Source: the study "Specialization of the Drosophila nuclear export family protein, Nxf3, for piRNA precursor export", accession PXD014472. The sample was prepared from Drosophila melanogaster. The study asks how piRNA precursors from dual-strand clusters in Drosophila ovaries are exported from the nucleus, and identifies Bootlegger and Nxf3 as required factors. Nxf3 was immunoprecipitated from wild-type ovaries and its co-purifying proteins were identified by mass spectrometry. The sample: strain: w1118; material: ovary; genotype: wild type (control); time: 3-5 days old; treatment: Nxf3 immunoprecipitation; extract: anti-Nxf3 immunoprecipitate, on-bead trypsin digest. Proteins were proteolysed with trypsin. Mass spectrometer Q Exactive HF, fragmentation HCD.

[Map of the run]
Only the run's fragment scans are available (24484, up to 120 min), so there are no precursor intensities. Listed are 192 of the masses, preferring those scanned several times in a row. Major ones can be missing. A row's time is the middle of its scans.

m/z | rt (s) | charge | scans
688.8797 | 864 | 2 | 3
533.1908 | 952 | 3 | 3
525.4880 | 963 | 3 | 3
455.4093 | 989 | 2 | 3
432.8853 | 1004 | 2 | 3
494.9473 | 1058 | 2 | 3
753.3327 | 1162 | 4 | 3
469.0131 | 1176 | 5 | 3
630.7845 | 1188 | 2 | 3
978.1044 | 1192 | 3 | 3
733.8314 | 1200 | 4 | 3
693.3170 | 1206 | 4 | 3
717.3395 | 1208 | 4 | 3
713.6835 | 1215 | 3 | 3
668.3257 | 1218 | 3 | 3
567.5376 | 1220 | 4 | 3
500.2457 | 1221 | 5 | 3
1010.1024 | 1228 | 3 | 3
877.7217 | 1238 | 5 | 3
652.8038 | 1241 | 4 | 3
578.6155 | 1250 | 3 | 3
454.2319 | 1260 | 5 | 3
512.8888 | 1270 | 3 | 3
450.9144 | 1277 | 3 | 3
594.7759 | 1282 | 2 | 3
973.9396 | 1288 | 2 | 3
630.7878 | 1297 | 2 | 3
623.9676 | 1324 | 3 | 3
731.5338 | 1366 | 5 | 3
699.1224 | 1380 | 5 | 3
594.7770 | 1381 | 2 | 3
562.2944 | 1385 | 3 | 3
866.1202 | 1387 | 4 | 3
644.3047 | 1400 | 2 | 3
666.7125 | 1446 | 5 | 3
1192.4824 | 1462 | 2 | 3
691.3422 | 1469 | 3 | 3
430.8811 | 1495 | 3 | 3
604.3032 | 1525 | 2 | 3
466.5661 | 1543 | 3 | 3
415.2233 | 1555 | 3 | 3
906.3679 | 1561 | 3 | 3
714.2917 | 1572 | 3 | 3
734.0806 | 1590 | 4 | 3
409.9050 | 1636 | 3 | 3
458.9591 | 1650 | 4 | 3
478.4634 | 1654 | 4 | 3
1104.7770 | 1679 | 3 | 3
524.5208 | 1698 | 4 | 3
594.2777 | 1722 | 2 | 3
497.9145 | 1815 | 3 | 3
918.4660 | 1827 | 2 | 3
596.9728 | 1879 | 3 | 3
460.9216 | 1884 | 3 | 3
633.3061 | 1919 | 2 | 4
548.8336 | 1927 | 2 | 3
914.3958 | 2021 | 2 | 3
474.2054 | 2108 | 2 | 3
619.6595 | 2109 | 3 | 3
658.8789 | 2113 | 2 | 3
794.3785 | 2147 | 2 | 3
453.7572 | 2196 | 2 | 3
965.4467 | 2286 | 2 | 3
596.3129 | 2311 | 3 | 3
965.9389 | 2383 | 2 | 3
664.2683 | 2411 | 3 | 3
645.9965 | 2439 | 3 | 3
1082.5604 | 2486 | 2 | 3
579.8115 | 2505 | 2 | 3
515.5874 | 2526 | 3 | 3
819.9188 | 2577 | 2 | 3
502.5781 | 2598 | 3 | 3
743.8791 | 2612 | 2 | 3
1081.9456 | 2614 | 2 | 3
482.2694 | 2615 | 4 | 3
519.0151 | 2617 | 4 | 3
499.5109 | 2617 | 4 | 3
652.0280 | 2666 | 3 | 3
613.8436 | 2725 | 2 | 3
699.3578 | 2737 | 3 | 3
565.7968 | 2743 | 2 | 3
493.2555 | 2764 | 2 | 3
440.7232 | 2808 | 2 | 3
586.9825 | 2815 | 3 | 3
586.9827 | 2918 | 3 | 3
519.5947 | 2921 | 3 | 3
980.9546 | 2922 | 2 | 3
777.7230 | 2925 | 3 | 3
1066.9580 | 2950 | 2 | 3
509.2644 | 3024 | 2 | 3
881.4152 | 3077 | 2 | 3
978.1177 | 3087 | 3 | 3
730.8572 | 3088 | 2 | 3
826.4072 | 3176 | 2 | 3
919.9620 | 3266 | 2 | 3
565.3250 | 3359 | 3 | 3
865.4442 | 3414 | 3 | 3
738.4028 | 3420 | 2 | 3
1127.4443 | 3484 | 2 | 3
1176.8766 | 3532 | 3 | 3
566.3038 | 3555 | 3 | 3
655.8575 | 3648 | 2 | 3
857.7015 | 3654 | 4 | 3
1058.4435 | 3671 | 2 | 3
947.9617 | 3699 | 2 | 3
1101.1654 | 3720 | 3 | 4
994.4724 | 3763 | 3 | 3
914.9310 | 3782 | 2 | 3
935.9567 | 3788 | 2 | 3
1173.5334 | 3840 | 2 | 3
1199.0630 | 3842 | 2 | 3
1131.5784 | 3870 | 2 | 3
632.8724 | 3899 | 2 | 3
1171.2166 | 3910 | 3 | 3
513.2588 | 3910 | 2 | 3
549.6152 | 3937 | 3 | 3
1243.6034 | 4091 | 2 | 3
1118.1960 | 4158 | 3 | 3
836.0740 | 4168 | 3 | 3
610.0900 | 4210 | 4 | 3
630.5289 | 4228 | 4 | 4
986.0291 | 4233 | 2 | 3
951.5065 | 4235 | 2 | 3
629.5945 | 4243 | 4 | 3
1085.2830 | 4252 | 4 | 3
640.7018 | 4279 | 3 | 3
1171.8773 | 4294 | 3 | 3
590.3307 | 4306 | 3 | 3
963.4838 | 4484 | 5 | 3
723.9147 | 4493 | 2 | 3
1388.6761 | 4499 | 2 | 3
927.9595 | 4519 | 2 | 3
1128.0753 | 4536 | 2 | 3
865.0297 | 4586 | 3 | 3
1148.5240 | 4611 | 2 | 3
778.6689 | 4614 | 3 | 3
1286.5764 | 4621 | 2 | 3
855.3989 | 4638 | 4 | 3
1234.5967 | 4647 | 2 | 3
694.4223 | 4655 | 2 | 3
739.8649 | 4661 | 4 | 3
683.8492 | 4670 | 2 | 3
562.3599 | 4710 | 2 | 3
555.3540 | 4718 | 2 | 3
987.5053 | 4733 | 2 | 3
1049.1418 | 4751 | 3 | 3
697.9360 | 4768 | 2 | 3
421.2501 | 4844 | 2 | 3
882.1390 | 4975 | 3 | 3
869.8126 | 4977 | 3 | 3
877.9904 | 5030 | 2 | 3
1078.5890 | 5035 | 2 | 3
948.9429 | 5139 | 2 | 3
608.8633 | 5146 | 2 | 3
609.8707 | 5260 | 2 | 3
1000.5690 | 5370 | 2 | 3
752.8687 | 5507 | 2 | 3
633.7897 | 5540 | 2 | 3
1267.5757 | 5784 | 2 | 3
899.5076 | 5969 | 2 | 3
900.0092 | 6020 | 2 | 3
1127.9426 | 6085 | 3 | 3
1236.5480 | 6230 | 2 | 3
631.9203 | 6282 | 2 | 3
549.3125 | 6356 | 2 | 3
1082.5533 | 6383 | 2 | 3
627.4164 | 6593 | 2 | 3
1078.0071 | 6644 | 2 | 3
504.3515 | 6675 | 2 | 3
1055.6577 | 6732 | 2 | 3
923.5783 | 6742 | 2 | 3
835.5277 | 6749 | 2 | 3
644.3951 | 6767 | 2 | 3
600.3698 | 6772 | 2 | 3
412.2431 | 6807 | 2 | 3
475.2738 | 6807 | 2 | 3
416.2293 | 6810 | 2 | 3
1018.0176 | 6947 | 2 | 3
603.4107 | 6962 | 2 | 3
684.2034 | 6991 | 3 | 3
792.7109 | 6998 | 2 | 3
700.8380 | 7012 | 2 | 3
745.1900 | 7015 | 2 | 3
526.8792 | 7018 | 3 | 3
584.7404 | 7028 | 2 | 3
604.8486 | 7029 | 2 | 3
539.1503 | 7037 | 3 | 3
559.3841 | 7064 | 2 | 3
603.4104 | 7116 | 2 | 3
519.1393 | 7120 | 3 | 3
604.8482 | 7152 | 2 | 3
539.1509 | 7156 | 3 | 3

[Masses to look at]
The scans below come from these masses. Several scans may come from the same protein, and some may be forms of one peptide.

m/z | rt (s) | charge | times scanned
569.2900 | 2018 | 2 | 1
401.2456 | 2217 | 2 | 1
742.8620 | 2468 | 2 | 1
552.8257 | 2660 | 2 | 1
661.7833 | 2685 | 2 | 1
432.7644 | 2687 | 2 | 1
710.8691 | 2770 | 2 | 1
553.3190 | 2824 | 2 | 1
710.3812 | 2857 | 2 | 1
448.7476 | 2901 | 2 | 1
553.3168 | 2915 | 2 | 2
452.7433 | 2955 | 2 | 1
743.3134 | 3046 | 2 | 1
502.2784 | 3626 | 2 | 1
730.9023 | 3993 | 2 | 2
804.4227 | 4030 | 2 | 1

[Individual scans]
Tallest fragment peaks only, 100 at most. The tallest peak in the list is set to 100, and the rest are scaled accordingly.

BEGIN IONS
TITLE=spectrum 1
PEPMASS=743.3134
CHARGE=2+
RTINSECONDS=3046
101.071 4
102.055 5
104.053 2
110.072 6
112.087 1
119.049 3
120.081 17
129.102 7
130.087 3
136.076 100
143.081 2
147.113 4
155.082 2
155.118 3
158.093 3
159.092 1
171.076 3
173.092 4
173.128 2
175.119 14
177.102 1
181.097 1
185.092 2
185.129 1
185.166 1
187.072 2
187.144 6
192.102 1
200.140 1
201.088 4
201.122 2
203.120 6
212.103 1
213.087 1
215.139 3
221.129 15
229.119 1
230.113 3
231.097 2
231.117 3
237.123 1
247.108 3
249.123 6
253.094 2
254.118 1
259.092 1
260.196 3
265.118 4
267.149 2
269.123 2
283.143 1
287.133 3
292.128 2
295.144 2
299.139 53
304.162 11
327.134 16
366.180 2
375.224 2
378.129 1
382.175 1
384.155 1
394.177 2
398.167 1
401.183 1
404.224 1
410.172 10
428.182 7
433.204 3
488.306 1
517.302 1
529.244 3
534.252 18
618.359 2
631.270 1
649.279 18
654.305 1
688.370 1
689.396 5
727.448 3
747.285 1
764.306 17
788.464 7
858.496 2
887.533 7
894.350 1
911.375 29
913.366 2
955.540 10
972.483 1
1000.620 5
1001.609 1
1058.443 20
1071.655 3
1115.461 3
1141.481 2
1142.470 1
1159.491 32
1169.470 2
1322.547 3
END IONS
Likeliest peptide: YYTFFDDTEER
Assignment confidence: almost certain, 99%
Explained peaks:
136.076,Y immonium
299.139,a2
1159.491,y9
911.375,y7
1058.443,y8
534.252,y4
649.279,y5
764.306,y6
120.081,F immonium
327.134,b2
221.129,internal TF-CO
175.119,y1
304.162,y2
410.172,b3-H2O
428.182,b3
249.123,internal TF
102.055,E immonium
265.118,internal YT
247.108,internal YT-H2O
1322.547,y10
433.204,y3
287.133,y2-NH3
158.093,y1-NH3
267.149,internal FF-CO
1141.481,y9-H2O
231.097,internal TE
295.144,internal FF
213.087,internal TE-H2O
112.087,R-NH3 immonium
237.123,internal YT-CO
631.270,y5-H2O
1142.470,y9-NH3
259.092,internal EE
894.350,y7-NH3
378.129,internal FDD
747.285,y6-NH3

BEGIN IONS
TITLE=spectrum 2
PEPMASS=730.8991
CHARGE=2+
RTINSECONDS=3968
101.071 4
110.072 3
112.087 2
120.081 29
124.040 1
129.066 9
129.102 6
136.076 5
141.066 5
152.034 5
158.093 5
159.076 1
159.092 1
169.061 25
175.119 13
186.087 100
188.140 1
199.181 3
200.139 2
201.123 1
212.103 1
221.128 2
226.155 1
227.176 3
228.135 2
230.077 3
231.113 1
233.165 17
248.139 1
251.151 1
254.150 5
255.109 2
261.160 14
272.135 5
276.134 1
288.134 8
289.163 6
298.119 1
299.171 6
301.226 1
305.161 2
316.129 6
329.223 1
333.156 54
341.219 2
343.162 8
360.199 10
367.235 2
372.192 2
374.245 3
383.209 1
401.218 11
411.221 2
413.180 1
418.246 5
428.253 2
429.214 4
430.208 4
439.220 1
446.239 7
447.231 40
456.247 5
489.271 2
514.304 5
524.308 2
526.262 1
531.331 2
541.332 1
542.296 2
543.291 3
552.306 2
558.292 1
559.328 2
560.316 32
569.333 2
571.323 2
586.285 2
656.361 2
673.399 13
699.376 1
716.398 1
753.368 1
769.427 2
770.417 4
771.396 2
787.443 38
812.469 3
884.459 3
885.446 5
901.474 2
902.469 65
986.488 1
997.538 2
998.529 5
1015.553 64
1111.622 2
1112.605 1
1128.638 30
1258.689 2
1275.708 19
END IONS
Likeliest peptide: GQFLLDNLLSANR
Assignment confidence: almost certain, 99%
Explained peaks:
186.087,b2
902.469,y8
1015.553,y9
333.156,b3
447.231,y4
787.443,y7
560.316,y5
1128.638,y10
120.081,F immonium
169.061,b2-NH3
1275.708,y11
233.165,internal FL-CO
261.160,internal FL
175.119,y1
673.399,y6
360.199,y3
343.162,internal LDN
446.239,b4
289.163,y2
316.129,b3-NH3
272.135,y2-NH3
418.246,a4
998.529,y9-NH3
456.247,internal LLDN
885.446,y8-NH3
158.093,a2
141.066,internal SA-H2O
101.071,Q immonium
429.214,b4-NH3
430.208,y4-NH3
770.417,y7-NH3
199.181,internal LL-CO
543.291,y5-NH3
230.077,internal DN
227.176,internal LL
884.459,b8-NH3
374.245,internal FLL
428.253,internal NLLS
228.135,internal NL
531.331,a5
997.538,b9-NH3
341.219,internal NLL
489.271,internal FLLD
542.296,b5-NH3
305.161,a3
112.087,R-NH3 immonium
1258.689,y11-NH3
559.328,b5
200.139,internal NL-CO
901.474,b8
769.427,y7-H2O
276.134,internal QF
248.139,internal QF-CO
201.123,internal LS
159.076,internal SA

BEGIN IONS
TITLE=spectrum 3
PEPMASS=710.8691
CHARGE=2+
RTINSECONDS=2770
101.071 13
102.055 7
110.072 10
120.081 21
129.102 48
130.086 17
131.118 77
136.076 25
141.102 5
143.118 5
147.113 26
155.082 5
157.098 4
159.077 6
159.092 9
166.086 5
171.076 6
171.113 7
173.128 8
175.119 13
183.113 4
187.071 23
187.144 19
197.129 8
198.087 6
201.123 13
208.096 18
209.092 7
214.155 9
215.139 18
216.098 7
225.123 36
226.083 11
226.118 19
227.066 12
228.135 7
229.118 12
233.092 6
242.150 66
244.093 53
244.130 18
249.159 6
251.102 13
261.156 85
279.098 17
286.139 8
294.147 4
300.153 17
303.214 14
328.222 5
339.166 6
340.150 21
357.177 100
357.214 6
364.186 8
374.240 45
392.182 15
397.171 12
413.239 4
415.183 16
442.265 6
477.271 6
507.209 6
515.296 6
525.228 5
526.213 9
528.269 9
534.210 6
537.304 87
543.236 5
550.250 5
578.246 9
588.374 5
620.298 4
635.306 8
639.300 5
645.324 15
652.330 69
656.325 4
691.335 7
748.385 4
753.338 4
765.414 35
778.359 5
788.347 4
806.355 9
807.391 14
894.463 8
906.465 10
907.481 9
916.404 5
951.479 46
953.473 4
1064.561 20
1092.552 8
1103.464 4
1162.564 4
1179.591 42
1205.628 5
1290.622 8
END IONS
Likeliest peptide: IQDLGELN(deam)YINK
Assignment confidence: almost certain, 99%
Explained peaks:
357.177,b3
537.304,y4
261.156,y2
652.330,y5
242.150,b2
244.093,internal QD
129.102,y1-H2O
951.479,y8
374.240,y3
1179.591,y10
225.123,b2-NH3
765.414,y6
147.113,y1
136.076,Y immonium
187.071,internal GE
340.150,b3-NH3
1064.561,y9
244.130,y2-NH3
300.153,internal LGE
130.086,y1-NH3
279.098,internal N(deam)Y
415.183,internal DLGE
392.182,internal LN(deam)Y
645.324,y11-H2O++
101.071,Q immonium
251.102,internal N(deam)Y-CO
201.123,internal DL-CO
229.118,internal DL
214.155,a2
286.139,internal DLG
1290.622,y11-NH3
635.306,y5-NH3
894.463,y7
216.098,internal QD-CO
102.055,E immonium
171.113,internal LG
228.135,internal IN
159.077,internal GE-CO
339.166,b3-H2O
357.214,y3-NH3
143.118,internal LG-CO
639.300,b6-NH3
413.239,internal LGEL
1162.564,y10-NH3
656.325,b6
748.385,y6-NH3

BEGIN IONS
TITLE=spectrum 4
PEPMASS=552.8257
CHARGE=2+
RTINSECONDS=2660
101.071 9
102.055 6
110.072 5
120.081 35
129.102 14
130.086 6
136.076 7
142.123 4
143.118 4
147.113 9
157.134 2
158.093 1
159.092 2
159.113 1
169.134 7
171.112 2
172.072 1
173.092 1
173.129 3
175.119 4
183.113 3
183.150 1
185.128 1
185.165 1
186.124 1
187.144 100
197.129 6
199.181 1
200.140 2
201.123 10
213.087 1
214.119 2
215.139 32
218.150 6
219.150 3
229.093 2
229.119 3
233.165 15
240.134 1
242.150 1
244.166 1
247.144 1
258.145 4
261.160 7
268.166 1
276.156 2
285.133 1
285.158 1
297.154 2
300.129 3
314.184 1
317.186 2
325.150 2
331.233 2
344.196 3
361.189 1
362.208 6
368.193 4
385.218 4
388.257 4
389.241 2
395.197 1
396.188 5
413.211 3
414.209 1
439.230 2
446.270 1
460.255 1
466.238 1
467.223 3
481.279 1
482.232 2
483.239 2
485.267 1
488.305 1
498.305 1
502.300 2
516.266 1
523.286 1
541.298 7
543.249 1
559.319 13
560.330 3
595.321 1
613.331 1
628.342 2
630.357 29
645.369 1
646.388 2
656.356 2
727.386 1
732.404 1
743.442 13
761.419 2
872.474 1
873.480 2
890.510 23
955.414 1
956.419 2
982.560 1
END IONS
Likeliest peptide: TIFLAGNGLAK
Assignment confidence: almost certain, 99%
Explained peaks:
187.144,a2
120.081,F immonium
215.139,b2
630.357,y7
890.510,y9
233.165,internal IF-CO
129.102,y1-H2O
743.442,y8
559.319,y6
201.123,y2-NH3
147.113,y1
261.160,internal IF
362.208,b3
197.129,b2-H2O
218.150,y2
130.086,y1-NH3
143.118,internal GL-CO
388.257,y4
300.129,internal AGNG
344.196,b3-H2O
502.300,y5
873.480,y9-NH3
200.140,y2-H2O
229.093,internal GNG
171.112,internal GL
331.233,y3
157.134,internal LA-CO
172.072,internal GN
613.331,y7-NH3
185.128,internal LA
242.150,internal LAG
285.158,internal NGL

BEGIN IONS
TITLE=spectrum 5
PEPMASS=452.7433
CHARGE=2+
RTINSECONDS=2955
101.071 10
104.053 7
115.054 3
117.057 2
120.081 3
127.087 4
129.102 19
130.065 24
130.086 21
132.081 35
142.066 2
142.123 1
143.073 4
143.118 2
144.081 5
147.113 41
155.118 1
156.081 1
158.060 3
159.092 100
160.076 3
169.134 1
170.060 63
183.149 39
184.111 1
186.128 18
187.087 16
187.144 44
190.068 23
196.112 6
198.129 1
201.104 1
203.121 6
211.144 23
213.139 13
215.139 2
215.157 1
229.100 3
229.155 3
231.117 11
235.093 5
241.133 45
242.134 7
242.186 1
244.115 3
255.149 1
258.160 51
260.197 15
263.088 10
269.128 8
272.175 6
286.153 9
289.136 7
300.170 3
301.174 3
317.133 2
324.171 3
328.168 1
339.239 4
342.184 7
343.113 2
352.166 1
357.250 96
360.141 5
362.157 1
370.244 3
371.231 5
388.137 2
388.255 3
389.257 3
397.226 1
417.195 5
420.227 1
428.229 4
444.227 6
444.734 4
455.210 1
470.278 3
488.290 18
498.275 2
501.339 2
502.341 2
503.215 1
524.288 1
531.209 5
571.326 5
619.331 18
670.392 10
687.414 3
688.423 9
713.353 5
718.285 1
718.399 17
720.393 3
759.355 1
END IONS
Likeliest peptide: WVMMPIK
Assignment confidence: almost certain, 99%
Explained peaks:
159.092,W immonium
357.250,y3
258.160,a2
147.113,y1
183.149,internal PI-CO
211.144,internal PI
130.086,y1-NH3
129.102,y1-H2O
488.290,y4
619.331,y5
718.399,y6
260.197,y2
231.117,internal VM
263.088,internal MM
286.153,b2
104.053,M immonium
342.184,internal MPI
444.227,precursor-NH3++
203.121,internal VM-CO
235.093,internal MM-CO
417.195,b3
360.141,internal MMP
339.239,y3-H2O
470.278,y4-H2O
229.100,internal MP
201.104,internal MP-CO
242.186,y2-H2O
362.157,internal VMM

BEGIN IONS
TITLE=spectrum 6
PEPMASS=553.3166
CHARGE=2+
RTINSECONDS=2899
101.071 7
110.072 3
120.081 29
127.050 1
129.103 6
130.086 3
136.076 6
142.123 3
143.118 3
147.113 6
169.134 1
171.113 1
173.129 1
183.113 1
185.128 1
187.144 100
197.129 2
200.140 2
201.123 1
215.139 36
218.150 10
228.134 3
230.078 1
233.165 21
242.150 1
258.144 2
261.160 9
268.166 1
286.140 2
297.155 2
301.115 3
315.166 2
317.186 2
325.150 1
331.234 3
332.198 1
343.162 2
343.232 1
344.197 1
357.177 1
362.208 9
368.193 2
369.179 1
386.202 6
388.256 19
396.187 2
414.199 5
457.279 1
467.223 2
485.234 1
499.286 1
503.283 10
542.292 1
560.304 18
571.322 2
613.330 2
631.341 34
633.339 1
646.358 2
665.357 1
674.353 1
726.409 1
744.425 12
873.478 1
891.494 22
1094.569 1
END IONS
Relative to scan 4, this peptide measures about 0.98 Da heavier. Recurring here: that scan's b2, b3, y1, y2, y3 and y4. Shifted by that mass: that scan's y5 to 503.283, y6 to 560.304, y7 to 631.341, y8 to 744.425, y9 to 891.494.
Likeliest peptide: TIFLAGN(deam)GLAK
Assignment confidence: almost certain, 99%
Explained peaks:
187.144,a2
215.139,b2
631.341,y7
120.081,F immonium
891.494,y9
233.165,internal IF-CO
388.256,y4
560.304,y6
744.425,y8
503.283,y5
218.150,y2
261.160,internal IF
362.208,b3
129.103,y1-H2O
147.113,y1
331.234,y3
143.118,internal GL-CO
130.086,y1-NH3
301.115,internal AGN(deam)G
200.140,y2-H2O
343.162,internal GN(deam)GL
197.129,b2-H2O
286.140,internal N(deam)GL
332.198,internal FLA
185.128,internal LA
457.279,b4-H2O
171.113,internal GL
201.123,y2-NH3
344.197,b3-H2O
357.177,internal LAGN(deam)
242.150,internal LAG
230.078,internal GN(deam)G

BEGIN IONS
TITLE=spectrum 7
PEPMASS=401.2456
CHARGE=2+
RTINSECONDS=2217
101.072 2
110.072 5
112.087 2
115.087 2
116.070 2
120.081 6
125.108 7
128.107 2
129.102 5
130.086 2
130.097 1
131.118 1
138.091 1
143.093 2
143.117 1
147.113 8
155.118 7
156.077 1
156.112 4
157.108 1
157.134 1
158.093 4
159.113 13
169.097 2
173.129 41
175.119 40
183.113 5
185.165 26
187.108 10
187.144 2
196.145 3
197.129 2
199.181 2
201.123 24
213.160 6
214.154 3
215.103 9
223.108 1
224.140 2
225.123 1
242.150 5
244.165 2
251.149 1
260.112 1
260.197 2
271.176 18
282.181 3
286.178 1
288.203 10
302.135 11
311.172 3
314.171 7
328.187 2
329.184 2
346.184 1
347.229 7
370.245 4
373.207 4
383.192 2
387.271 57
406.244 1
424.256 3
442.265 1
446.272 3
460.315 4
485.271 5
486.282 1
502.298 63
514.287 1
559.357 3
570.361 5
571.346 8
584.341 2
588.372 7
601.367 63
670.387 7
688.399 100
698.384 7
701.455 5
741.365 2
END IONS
Likeliest peptide: LSVDVIR
Assignment confidence: almost certain, 99%
Explained peaks:
688.399,y6
601.367,y5
502.298,y4
387.271,y3
173.129,a2
175.119,y1
185.165,internal VI-CO
201.123,b2
271.176,y2-NH3
159.113,internal SV-CO
302.135,internal SVD
187.108,internal SV
288.203,y2
215.103,internal VD
314.171,internal VDV
670.387,y6-H2O
213.160,internal VI
183.113,b2-H2O
485.271,y4-NH3
158.093,y1-NH3
370.245,y3-NH3
282.181,b3-H2O
169.097,internal SV-H2O
112.087,R-NH3 immonium
584.341,y5-NH3
328.187,internal DVI
157.108,y1-H2O
514.287,b5

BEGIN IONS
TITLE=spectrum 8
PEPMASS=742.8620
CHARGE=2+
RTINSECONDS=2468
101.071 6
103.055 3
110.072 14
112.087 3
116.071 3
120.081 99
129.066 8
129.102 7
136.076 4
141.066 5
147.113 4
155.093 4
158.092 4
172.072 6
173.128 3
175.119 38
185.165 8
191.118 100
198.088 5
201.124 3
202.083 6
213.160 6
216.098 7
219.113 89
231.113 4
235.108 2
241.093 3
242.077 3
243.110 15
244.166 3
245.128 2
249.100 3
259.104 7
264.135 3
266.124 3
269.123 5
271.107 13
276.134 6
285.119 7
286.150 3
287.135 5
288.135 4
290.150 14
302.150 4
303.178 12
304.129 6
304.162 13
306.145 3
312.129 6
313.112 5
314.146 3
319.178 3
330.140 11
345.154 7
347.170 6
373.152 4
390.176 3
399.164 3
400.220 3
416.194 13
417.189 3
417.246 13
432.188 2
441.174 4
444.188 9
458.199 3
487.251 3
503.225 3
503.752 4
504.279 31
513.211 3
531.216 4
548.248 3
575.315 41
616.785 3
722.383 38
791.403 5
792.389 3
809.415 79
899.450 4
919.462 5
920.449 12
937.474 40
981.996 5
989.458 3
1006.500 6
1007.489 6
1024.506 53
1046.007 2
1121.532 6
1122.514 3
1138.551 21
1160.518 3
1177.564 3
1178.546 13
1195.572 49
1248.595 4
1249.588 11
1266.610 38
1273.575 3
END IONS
Likeliest peptide: AFAGNSQSFASLER
Assignment confidence: almost certain, 99%
Explained peaks:
191.118,a2
120.081,F immonium
219.113,b2
809.415,y7
1024.506,y9
1195.572,y11
575.315,y5
937.474,y8
1266.610,y12
175.119,y1
722.383,y6
504.279,y4
1138.551,y10
243.110,internal AGN
290.150,b3
1178.546,y11-NH3
304.162,y2
417.246,y3
920.449,y8-NH3
330.140,internal NSQ
1249.588,y12-NH3
444.188,b5-NH3
129.066,internal AG
216.098,internal SQ
259.104,internal GNS
101.071,Q immonium
1007.489,y9-NH3
1121.532,y10-NH3
276.134,internal FAG
312.129,internal NSQ-H2O
1006.500,y9-H2O
202.083,internal NS
347.170,b4
172.072,internal GN
791.403,y7-H2O
198.088,internal SQ-H2O
287.135,y2-NH3
919.462,y8-H2O
288.135,internal SFA-H2O
531.216,b6-NH3
158.092,y1-NH3
503.752,y9-H2O++
1248.595,y12-H2O
241.093,internal GNS-H2O
201.124,internal SL
286.150,y2-H2O
390.176,internal FAGN
1177.564,y11-H2O
792.389,y7-NH3
548.248,b6
400.220,y3-NH3
487.251,y4-NH3
306.145,internal SFA
112.087,R-NH3 immonium
319.178,a4
173.128,internal SL-CO
235.108,internal SF

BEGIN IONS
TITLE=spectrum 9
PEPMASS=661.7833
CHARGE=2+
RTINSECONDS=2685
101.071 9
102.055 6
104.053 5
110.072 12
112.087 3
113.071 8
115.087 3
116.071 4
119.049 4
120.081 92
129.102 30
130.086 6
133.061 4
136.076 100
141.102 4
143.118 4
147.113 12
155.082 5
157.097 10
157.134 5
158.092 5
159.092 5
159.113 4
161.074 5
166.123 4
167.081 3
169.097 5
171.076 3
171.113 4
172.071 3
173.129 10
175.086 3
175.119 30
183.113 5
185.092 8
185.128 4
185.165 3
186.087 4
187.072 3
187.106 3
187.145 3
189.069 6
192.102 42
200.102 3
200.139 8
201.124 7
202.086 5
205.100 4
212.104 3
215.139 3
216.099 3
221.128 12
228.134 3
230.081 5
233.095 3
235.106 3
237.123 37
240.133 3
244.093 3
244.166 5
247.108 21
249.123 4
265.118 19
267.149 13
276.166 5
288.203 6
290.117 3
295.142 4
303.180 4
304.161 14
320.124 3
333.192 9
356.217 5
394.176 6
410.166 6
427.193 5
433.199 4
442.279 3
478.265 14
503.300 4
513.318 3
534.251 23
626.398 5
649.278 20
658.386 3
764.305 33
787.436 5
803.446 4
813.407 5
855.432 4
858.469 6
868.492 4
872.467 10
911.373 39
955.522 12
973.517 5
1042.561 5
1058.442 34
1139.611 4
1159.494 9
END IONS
Against scan 1, this peptide measures about 163.06 Da lighter. Shared peaks include that scan's y2, y3, y4, y5, y6, y7, y8 and y9. Moved by the same mass: that scan's b3 to 265.118 (b2 here).
Likeliest peptide: YTFFDDTEER
Assignment confidence: almost certain, 99%
Explained peaks:
136.076,Y immonium
120.081,F immonium
911.373,y7
237.123,a2
1058.442,y8
764.305,y6
175.119,y1
534.251,y4
247.108,b2-H2O
649.278,y5
265.118,b2
304.161,y2
267.149,internal FF-CO
221.128,internal TF-CO
1159.494,y9
394.176,b3-H2O
102.055,E immonium
158.092,y1-NH3
249.123,internal TF
295.142,internal FF
433.199,y3
112.087,R-NH3 immonium

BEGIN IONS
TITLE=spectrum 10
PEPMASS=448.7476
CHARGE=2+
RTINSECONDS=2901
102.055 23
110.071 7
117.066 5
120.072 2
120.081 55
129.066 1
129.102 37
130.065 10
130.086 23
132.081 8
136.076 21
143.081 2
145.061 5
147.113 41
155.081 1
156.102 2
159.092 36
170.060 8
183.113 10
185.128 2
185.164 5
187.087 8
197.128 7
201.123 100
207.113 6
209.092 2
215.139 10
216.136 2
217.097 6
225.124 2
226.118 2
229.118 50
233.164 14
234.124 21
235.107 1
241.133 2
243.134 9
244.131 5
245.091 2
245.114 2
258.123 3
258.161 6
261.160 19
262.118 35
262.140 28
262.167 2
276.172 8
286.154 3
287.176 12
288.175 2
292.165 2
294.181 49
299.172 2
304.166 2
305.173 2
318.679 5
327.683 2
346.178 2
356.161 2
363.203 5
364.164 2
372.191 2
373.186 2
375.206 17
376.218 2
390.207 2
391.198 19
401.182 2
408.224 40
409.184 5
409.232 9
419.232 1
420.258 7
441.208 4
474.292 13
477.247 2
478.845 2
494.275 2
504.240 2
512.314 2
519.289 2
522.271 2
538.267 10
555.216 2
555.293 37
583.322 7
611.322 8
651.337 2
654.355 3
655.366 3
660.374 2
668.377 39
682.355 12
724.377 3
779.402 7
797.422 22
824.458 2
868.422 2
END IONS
Likeliest peptide: VEIFNFK
Assignment confidence: almost certain, 99%
Explained peaks:
201.123,a2
120.081,F immonium
229.118,b2
294.181,y2
147.113,y1
408.224,y3
668.377,y5
555.293,y4
129.102,y1-H2O
262.118,internal FN
130.086,y1-NH3
102.055,E immonium
797.422,y6
234.124,internal FN-CO
261.160,internal IF
391.198,y3-NH3
375.206,internal IFN
233.164,internal IF-CO
215.139,internal EI-CO
538.267,y4-NH3
243.134,internal EI
276.172,y2-H2O
779.402,y6-H2O
390.207,y6-H2O++
225.124,internal EI-H2O
522.271,internal IFNF

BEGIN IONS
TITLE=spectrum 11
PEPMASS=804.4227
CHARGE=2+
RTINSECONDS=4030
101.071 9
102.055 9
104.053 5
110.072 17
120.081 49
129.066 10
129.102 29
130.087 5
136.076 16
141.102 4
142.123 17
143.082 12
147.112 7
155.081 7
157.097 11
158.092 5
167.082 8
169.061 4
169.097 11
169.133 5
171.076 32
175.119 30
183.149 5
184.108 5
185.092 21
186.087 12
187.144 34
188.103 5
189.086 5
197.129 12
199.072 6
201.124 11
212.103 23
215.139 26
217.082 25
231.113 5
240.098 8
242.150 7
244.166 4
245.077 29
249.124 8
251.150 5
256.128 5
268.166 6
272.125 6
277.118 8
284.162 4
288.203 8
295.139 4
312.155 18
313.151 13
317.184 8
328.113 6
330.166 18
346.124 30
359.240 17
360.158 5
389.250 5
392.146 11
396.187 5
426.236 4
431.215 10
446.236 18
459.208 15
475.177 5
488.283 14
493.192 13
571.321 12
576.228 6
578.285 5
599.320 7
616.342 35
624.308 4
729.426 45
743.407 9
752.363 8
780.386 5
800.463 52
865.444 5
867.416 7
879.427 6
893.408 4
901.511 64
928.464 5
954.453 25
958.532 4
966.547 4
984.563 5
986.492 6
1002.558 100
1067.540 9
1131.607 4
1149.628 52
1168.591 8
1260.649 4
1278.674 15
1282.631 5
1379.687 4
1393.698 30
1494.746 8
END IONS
Likeliest peptide: ITDEFTTAIQEALR
Assignment confidence: almost certain, 99%
Explained peaks:
1002.558,y9
901.511,y8
1149.628,y10
800.463,y7
120.081,F immonium
729.426,y6
616.342,y5
187.144,a2
346.124,internal TDE
1393.698,y12
175.119,y1
245.077,internal DE
215.139,b2
217.082,internal TD
330.166,b3
312.155,b3-H2O
359.240,y3
1278.674,y11
459.208,b4
488.283,y4
493.192,internal TDEF
197.129,b2-H2O
392.146,internal DEF
431.215,a4
101.071,Q immonium
102.055,E immonium
1494.746,y13
249.124,internal FT
277.118,internal EF
288.203,y2
599.320,y5-NH3
242.150,internal IQ
199.072,internal TD-H2O
328.113,internal TDE-H2O
158.092,y1-NH3
231.113,internal FT-H2O
189.086,internal TD-CO
1260.649,y11-H2O
1131.607,y10-H2O

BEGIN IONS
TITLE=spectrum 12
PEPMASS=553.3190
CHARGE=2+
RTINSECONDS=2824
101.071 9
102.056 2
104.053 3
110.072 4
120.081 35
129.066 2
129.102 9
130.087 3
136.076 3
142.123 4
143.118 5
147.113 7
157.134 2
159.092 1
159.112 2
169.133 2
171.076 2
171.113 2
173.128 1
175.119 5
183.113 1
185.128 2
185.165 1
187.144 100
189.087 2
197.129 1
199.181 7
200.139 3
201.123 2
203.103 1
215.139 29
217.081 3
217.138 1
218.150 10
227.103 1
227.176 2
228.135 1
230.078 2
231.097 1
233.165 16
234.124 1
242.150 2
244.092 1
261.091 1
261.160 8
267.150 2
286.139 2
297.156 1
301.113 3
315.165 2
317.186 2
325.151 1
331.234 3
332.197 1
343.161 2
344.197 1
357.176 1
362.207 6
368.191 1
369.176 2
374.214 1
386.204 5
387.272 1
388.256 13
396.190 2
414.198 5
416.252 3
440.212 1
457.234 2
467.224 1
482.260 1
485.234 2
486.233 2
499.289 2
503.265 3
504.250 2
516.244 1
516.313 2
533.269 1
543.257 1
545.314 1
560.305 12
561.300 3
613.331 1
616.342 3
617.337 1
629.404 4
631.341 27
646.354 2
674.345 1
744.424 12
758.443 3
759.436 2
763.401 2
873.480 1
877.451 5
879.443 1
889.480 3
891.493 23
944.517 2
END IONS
The same precursor as scan 6. Shared peaks include scan 6's y1, y2, y3, y4, y6, y7, y8 and y9.
Likeliest peptide: TIFLAGN(deam)GLAK
Assignment confidence: almost certain, 98%
Explained peaks:
187.144,a2
120.081,F immonium
215.139,b2
631.341,y7
891.493,y9
233.165,internal IF-CO
388.256,y4
560.305,y6
744.424,y8
218.150,y2
129.102,y1-H2O
101.071,internal AG-CO
261.160,internal IF
147.113,y1
362.207,b3
143.118,internal GL-CO
130.087,y1-NH3
331.234,y3
301.113,internal AGN(deam)G
200.139,y2-H2O
185.128,internal LA
201.123,y2-NH3
171.113,internal GL
230.078,internal GN(deam)G
129.066,internal AG
157.134,internal LA-CO
286.139,internal N(deam)GL
242.150,internal LAG
343.161,internal GN(deam)GL
197.129,b2-H2O
344.197,b3-H2O
332.197,internal FLA
244.092,internal AGN(deam)
357.176,internal LAGN(deam)

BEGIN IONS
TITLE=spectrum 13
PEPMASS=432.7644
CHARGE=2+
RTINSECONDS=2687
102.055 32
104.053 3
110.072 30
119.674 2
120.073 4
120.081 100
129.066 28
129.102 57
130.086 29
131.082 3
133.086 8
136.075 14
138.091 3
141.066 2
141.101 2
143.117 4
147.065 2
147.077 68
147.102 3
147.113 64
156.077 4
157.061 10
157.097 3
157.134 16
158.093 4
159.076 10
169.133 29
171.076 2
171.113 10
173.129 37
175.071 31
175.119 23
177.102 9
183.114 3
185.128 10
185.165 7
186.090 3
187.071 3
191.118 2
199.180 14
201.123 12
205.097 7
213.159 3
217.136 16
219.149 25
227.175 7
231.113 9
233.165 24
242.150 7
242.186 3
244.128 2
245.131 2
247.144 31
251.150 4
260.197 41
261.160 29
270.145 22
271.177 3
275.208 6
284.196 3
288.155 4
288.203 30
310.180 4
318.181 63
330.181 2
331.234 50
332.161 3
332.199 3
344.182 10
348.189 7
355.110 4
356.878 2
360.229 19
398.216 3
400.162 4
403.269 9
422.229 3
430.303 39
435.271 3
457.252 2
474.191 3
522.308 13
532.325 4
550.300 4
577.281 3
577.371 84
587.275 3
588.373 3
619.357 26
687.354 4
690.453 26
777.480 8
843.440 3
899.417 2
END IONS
Likeliest peptide: SSIFVALK
Assignment confidence: almost certain, 99%
Explained peaks:
120.081,F immonium
577.371,y5
147.077,a2
147.113,y1
318.181,internal FVA
129.102,y1-H2O
331.234,y3
260.197,y2
430.303,y4
173.129,internal SI-CO
175.071,b2
247.144,internal FV
261.160,internal IF
130.086,y1-NH3
690.453,y6
219.149,internal FV-CO
233.165,internal IF-CO
270.145,b3-H2O
360.229,internal IFV
157.134,internal AL-CO
201.123,internal SI
185.128,internal AL
171.113,internal VA
157.061,b2-H2O
777.480,y7
348.189,internal SIF
143.117,internal VA-CO
288.155,b3
284.196,internal VAL
183.114,internal SI-H2O
242.186,y2-H2O
330.181,internal SIF-H2O

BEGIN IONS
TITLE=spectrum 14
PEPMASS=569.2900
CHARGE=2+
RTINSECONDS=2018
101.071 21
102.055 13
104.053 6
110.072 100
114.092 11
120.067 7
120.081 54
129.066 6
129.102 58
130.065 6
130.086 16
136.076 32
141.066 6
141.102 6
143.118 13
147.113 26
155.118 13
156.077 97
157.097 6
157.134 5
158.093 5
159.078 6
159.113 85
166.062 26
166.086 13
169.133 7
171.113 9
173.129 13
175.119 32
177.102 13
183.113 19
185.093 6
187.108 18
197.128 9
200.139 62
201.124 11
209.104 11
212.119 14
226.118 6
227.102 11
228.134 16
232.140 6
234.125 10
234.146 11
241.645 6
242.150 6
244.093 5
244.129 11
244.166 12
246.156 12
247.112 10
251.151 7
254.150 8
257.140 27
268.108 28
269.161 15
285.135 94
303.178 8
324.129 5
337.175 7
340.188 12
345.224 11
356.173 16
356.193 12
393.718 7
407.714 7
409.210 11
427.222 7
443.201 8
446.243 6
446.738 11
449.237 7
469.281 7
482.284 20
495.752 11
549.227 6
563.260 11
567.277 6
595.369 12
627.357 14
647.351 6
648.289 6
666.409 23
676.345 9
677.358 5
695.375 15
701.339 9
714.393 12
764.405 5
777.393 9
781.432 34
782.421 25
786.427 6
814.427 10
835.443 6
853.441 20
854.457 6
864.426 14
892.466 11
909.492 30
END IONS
Likeliest peptide: FHASPELSLH
Assignment confidence: almost certain, 99%
Explained peaks:
110.072,H immonium
156.077,y1
285.135,b2
120.081,F immonium
257.140,a2
853.441,y8
356.173,b3
269.161,y2
695.375,y6
102.055,E immonium
340.188,internal PEL
356.193,y3
495.752,y9++
443.201,b4
427.222,y8++
251.151,y2-H2O
469.281,y4
835.443,y8-H2O
764.405,y7-H2O
677.358,y6-H2O

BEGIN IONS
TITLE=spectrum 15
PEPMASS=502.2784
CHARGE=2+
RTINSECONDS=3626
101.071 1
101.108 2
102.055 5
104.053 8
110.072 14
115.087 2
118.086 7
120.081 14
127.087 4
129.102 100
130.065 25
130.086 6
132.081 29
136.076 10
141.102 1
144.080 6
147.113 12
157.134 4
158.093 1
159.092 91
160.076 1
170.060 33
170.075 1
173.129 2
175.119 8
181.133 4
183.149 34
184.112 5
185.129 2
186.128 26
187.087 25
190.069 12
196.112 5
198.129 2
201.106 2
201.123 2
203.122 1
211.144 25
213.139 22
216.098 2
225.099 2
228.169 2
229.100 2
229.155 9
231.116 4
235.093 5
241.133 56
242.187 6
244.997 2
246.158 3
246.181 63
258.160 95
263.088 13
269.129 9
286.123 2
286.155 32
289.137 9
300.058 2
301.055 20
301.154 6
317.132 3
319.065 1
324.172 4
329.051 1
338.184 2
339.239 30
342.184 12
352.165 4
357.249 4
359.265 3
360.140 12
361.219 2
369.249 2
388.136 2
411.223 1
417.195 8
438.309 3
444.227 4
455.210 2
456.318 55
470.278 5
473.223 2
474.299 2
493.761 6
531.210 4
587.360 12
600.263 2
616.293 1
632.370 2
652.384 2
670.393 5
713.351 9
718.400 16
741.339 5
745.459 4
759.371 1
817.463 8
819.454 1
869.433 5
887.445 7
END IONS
Relative to scan 5, the neutral mass is about 99.07 Da heavier. Shared peaks include that scan's b2 and b3. Moved by the same mass: that scan's y1 to 246.181 (y2 here), y2 to 359.265 (y3 here), y3 to 456.318 (y4 here), y4 to 587.360 (y5 here), y5 to 718.400 (y6 here).
Likeliest peptide: WVMMPIKV
Assignment confidence: almost certain, 99%
Explained peaks:
258.160,a2
159.092,W immonium
246.181,y2
456.318,y4
286.155,b2
339.239,internal PIK
718.400,y6
360.140,internal MMP
342.184,internal MPI
587.360,y5
229.155,y2-NH3
817.463,y7
104.053,M immonium
417.195,b3
118.086,y1
493.761,precursor-NH3++
869.433,b7-NH3
470.278,internal MPIK
359.265,y3
438.309,y4-H2O
228.169,y2-H2O
473.223,internal MMPI
101.108,K immonium

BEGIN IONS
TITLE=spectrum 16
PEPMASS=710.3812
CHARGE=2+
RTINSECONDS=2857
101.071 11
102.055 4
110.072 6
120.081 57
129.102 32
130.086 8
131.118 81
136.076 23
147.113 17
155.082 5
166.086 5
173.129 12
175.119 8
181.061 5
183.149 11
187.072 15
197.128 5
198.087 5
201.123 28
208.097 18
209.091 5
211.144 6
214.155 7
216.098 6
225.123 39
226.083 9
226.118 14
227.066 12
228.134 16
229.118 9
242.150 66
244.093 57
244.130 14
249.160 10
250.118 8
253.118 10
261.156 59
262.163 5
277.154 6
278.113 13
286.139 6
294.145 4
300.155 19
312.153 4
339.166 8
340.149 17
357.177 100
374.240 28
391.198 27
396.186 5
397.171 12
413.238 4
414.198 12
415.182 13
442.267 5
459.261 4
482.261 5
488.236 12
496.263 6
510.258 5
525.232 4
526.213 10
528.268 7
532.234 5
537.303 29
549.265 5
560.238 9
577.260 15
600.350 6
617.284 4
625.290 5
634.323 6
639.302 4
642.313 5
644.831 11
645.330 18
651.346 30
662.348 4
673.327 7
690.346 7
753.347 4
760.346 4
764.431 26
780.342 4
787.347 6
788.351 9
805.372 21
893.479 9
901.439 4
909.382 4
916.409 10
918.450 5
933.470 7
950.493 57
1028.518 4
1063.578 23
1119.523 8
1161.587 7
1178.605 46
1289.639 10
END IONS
Relative to scan 3, the neutral mass is about 0.98 Da lighter. The peaks in common include scan 3's b2, b3, y1, y2, y3 and y4. Moved by the same mass: that scan's y5 to 651.346, y6 to 764.431, y7 to 893.479, y8 to 950.493, y9 to 1063.578.
Likeliest peptide: IQDLGELNYINK
Assignment confidence: almost certain, 99%
Explained peaks:
357.177,b3
242.150,b2
261.156,y2
244.093,internal QD
950.493,y8
1178.605,y10
225.123,b2-NH3
129.102,y1-H2O
651.346,y5
537.303,y4
374.240,y3
201.123,internal DL-CO
391.198,internal LNY
764.431,y6
136.076,Y immonium
1063.578,y9
300.155,internal LGE
340.149,b3-NH3
147.113,y1
228.134,internal LN
187.072,internal GE
244.130,y2-NH3
278.113,internal NY
415.182,internal DLGE
414.198,internal QDLG
101.071,Q immonium
644.831,y11-H2O++
1289.639,y11-NH3
249.160,internal YI-CO
893.479,y7
229.118,internal DL
339.166,b3-H2O
250.118,internal NY-CO
130.086,y1-NH3
1161.587,y10-NH3
214.155,a2
933.470,y8-NH3
216.098,internal QD-CO
286.139,internal DLG
634.323,y5-NH3
277.154,internal YI
510.258,b5-NH3
102.055,E immonium
413.238,internal LGEL
639.302,b6-NH3

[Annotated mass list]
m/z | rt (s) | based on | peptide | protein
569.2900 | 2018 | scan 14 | FHASPELSLH | Nxf3
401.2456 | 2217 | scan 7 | LSVDVIR | Nxf3
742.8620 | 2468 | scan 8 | AFAGNSQSFASLER | Nxf3
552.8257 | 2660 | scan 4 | TIFLAGNGLAK | Nxf3
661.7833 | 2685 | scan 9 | YTFFDDTEER | Nxf3
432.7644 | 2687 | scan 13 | SSIFVALK | Nxf3
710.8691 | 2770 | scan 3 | IQDLGELN(deam)YINK | Nxf3
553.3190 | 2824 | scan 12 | TIFLAGN(deam)GLAK | Nxf3
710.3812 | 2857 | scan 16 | IQDLGELNYINK | Nxf3
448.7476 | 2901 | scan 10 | VEIFNFK | Nxf3
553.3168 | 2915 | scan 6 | TIFLAGN(deam)GLAK | Nxf3
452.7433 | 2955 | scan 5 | WVMMPIK | Nxf3
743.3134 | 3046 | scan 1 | YYTFFDDTEER | Nxf3
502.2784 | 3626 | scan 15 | WVMMPIKV | Nxf3
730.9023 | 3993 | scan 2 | GQFLLDNLLSANR | Nxf3
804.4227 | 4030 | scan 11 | ITDEFTTAIQEALR | Nxf3

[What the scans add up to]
- Scans 1, 2, 3, 4, 5, 6, 7, 8, 9, 10, 11, 12, 13, 14, 15 and 16: 13 peptides of LD14924p (Nxf3, Q8IQK4). These scans cover residues 93-114, 125-137, 171-184, 199-208, 247-260, 268-279, 284-301 and 350-360 of its 615 residues.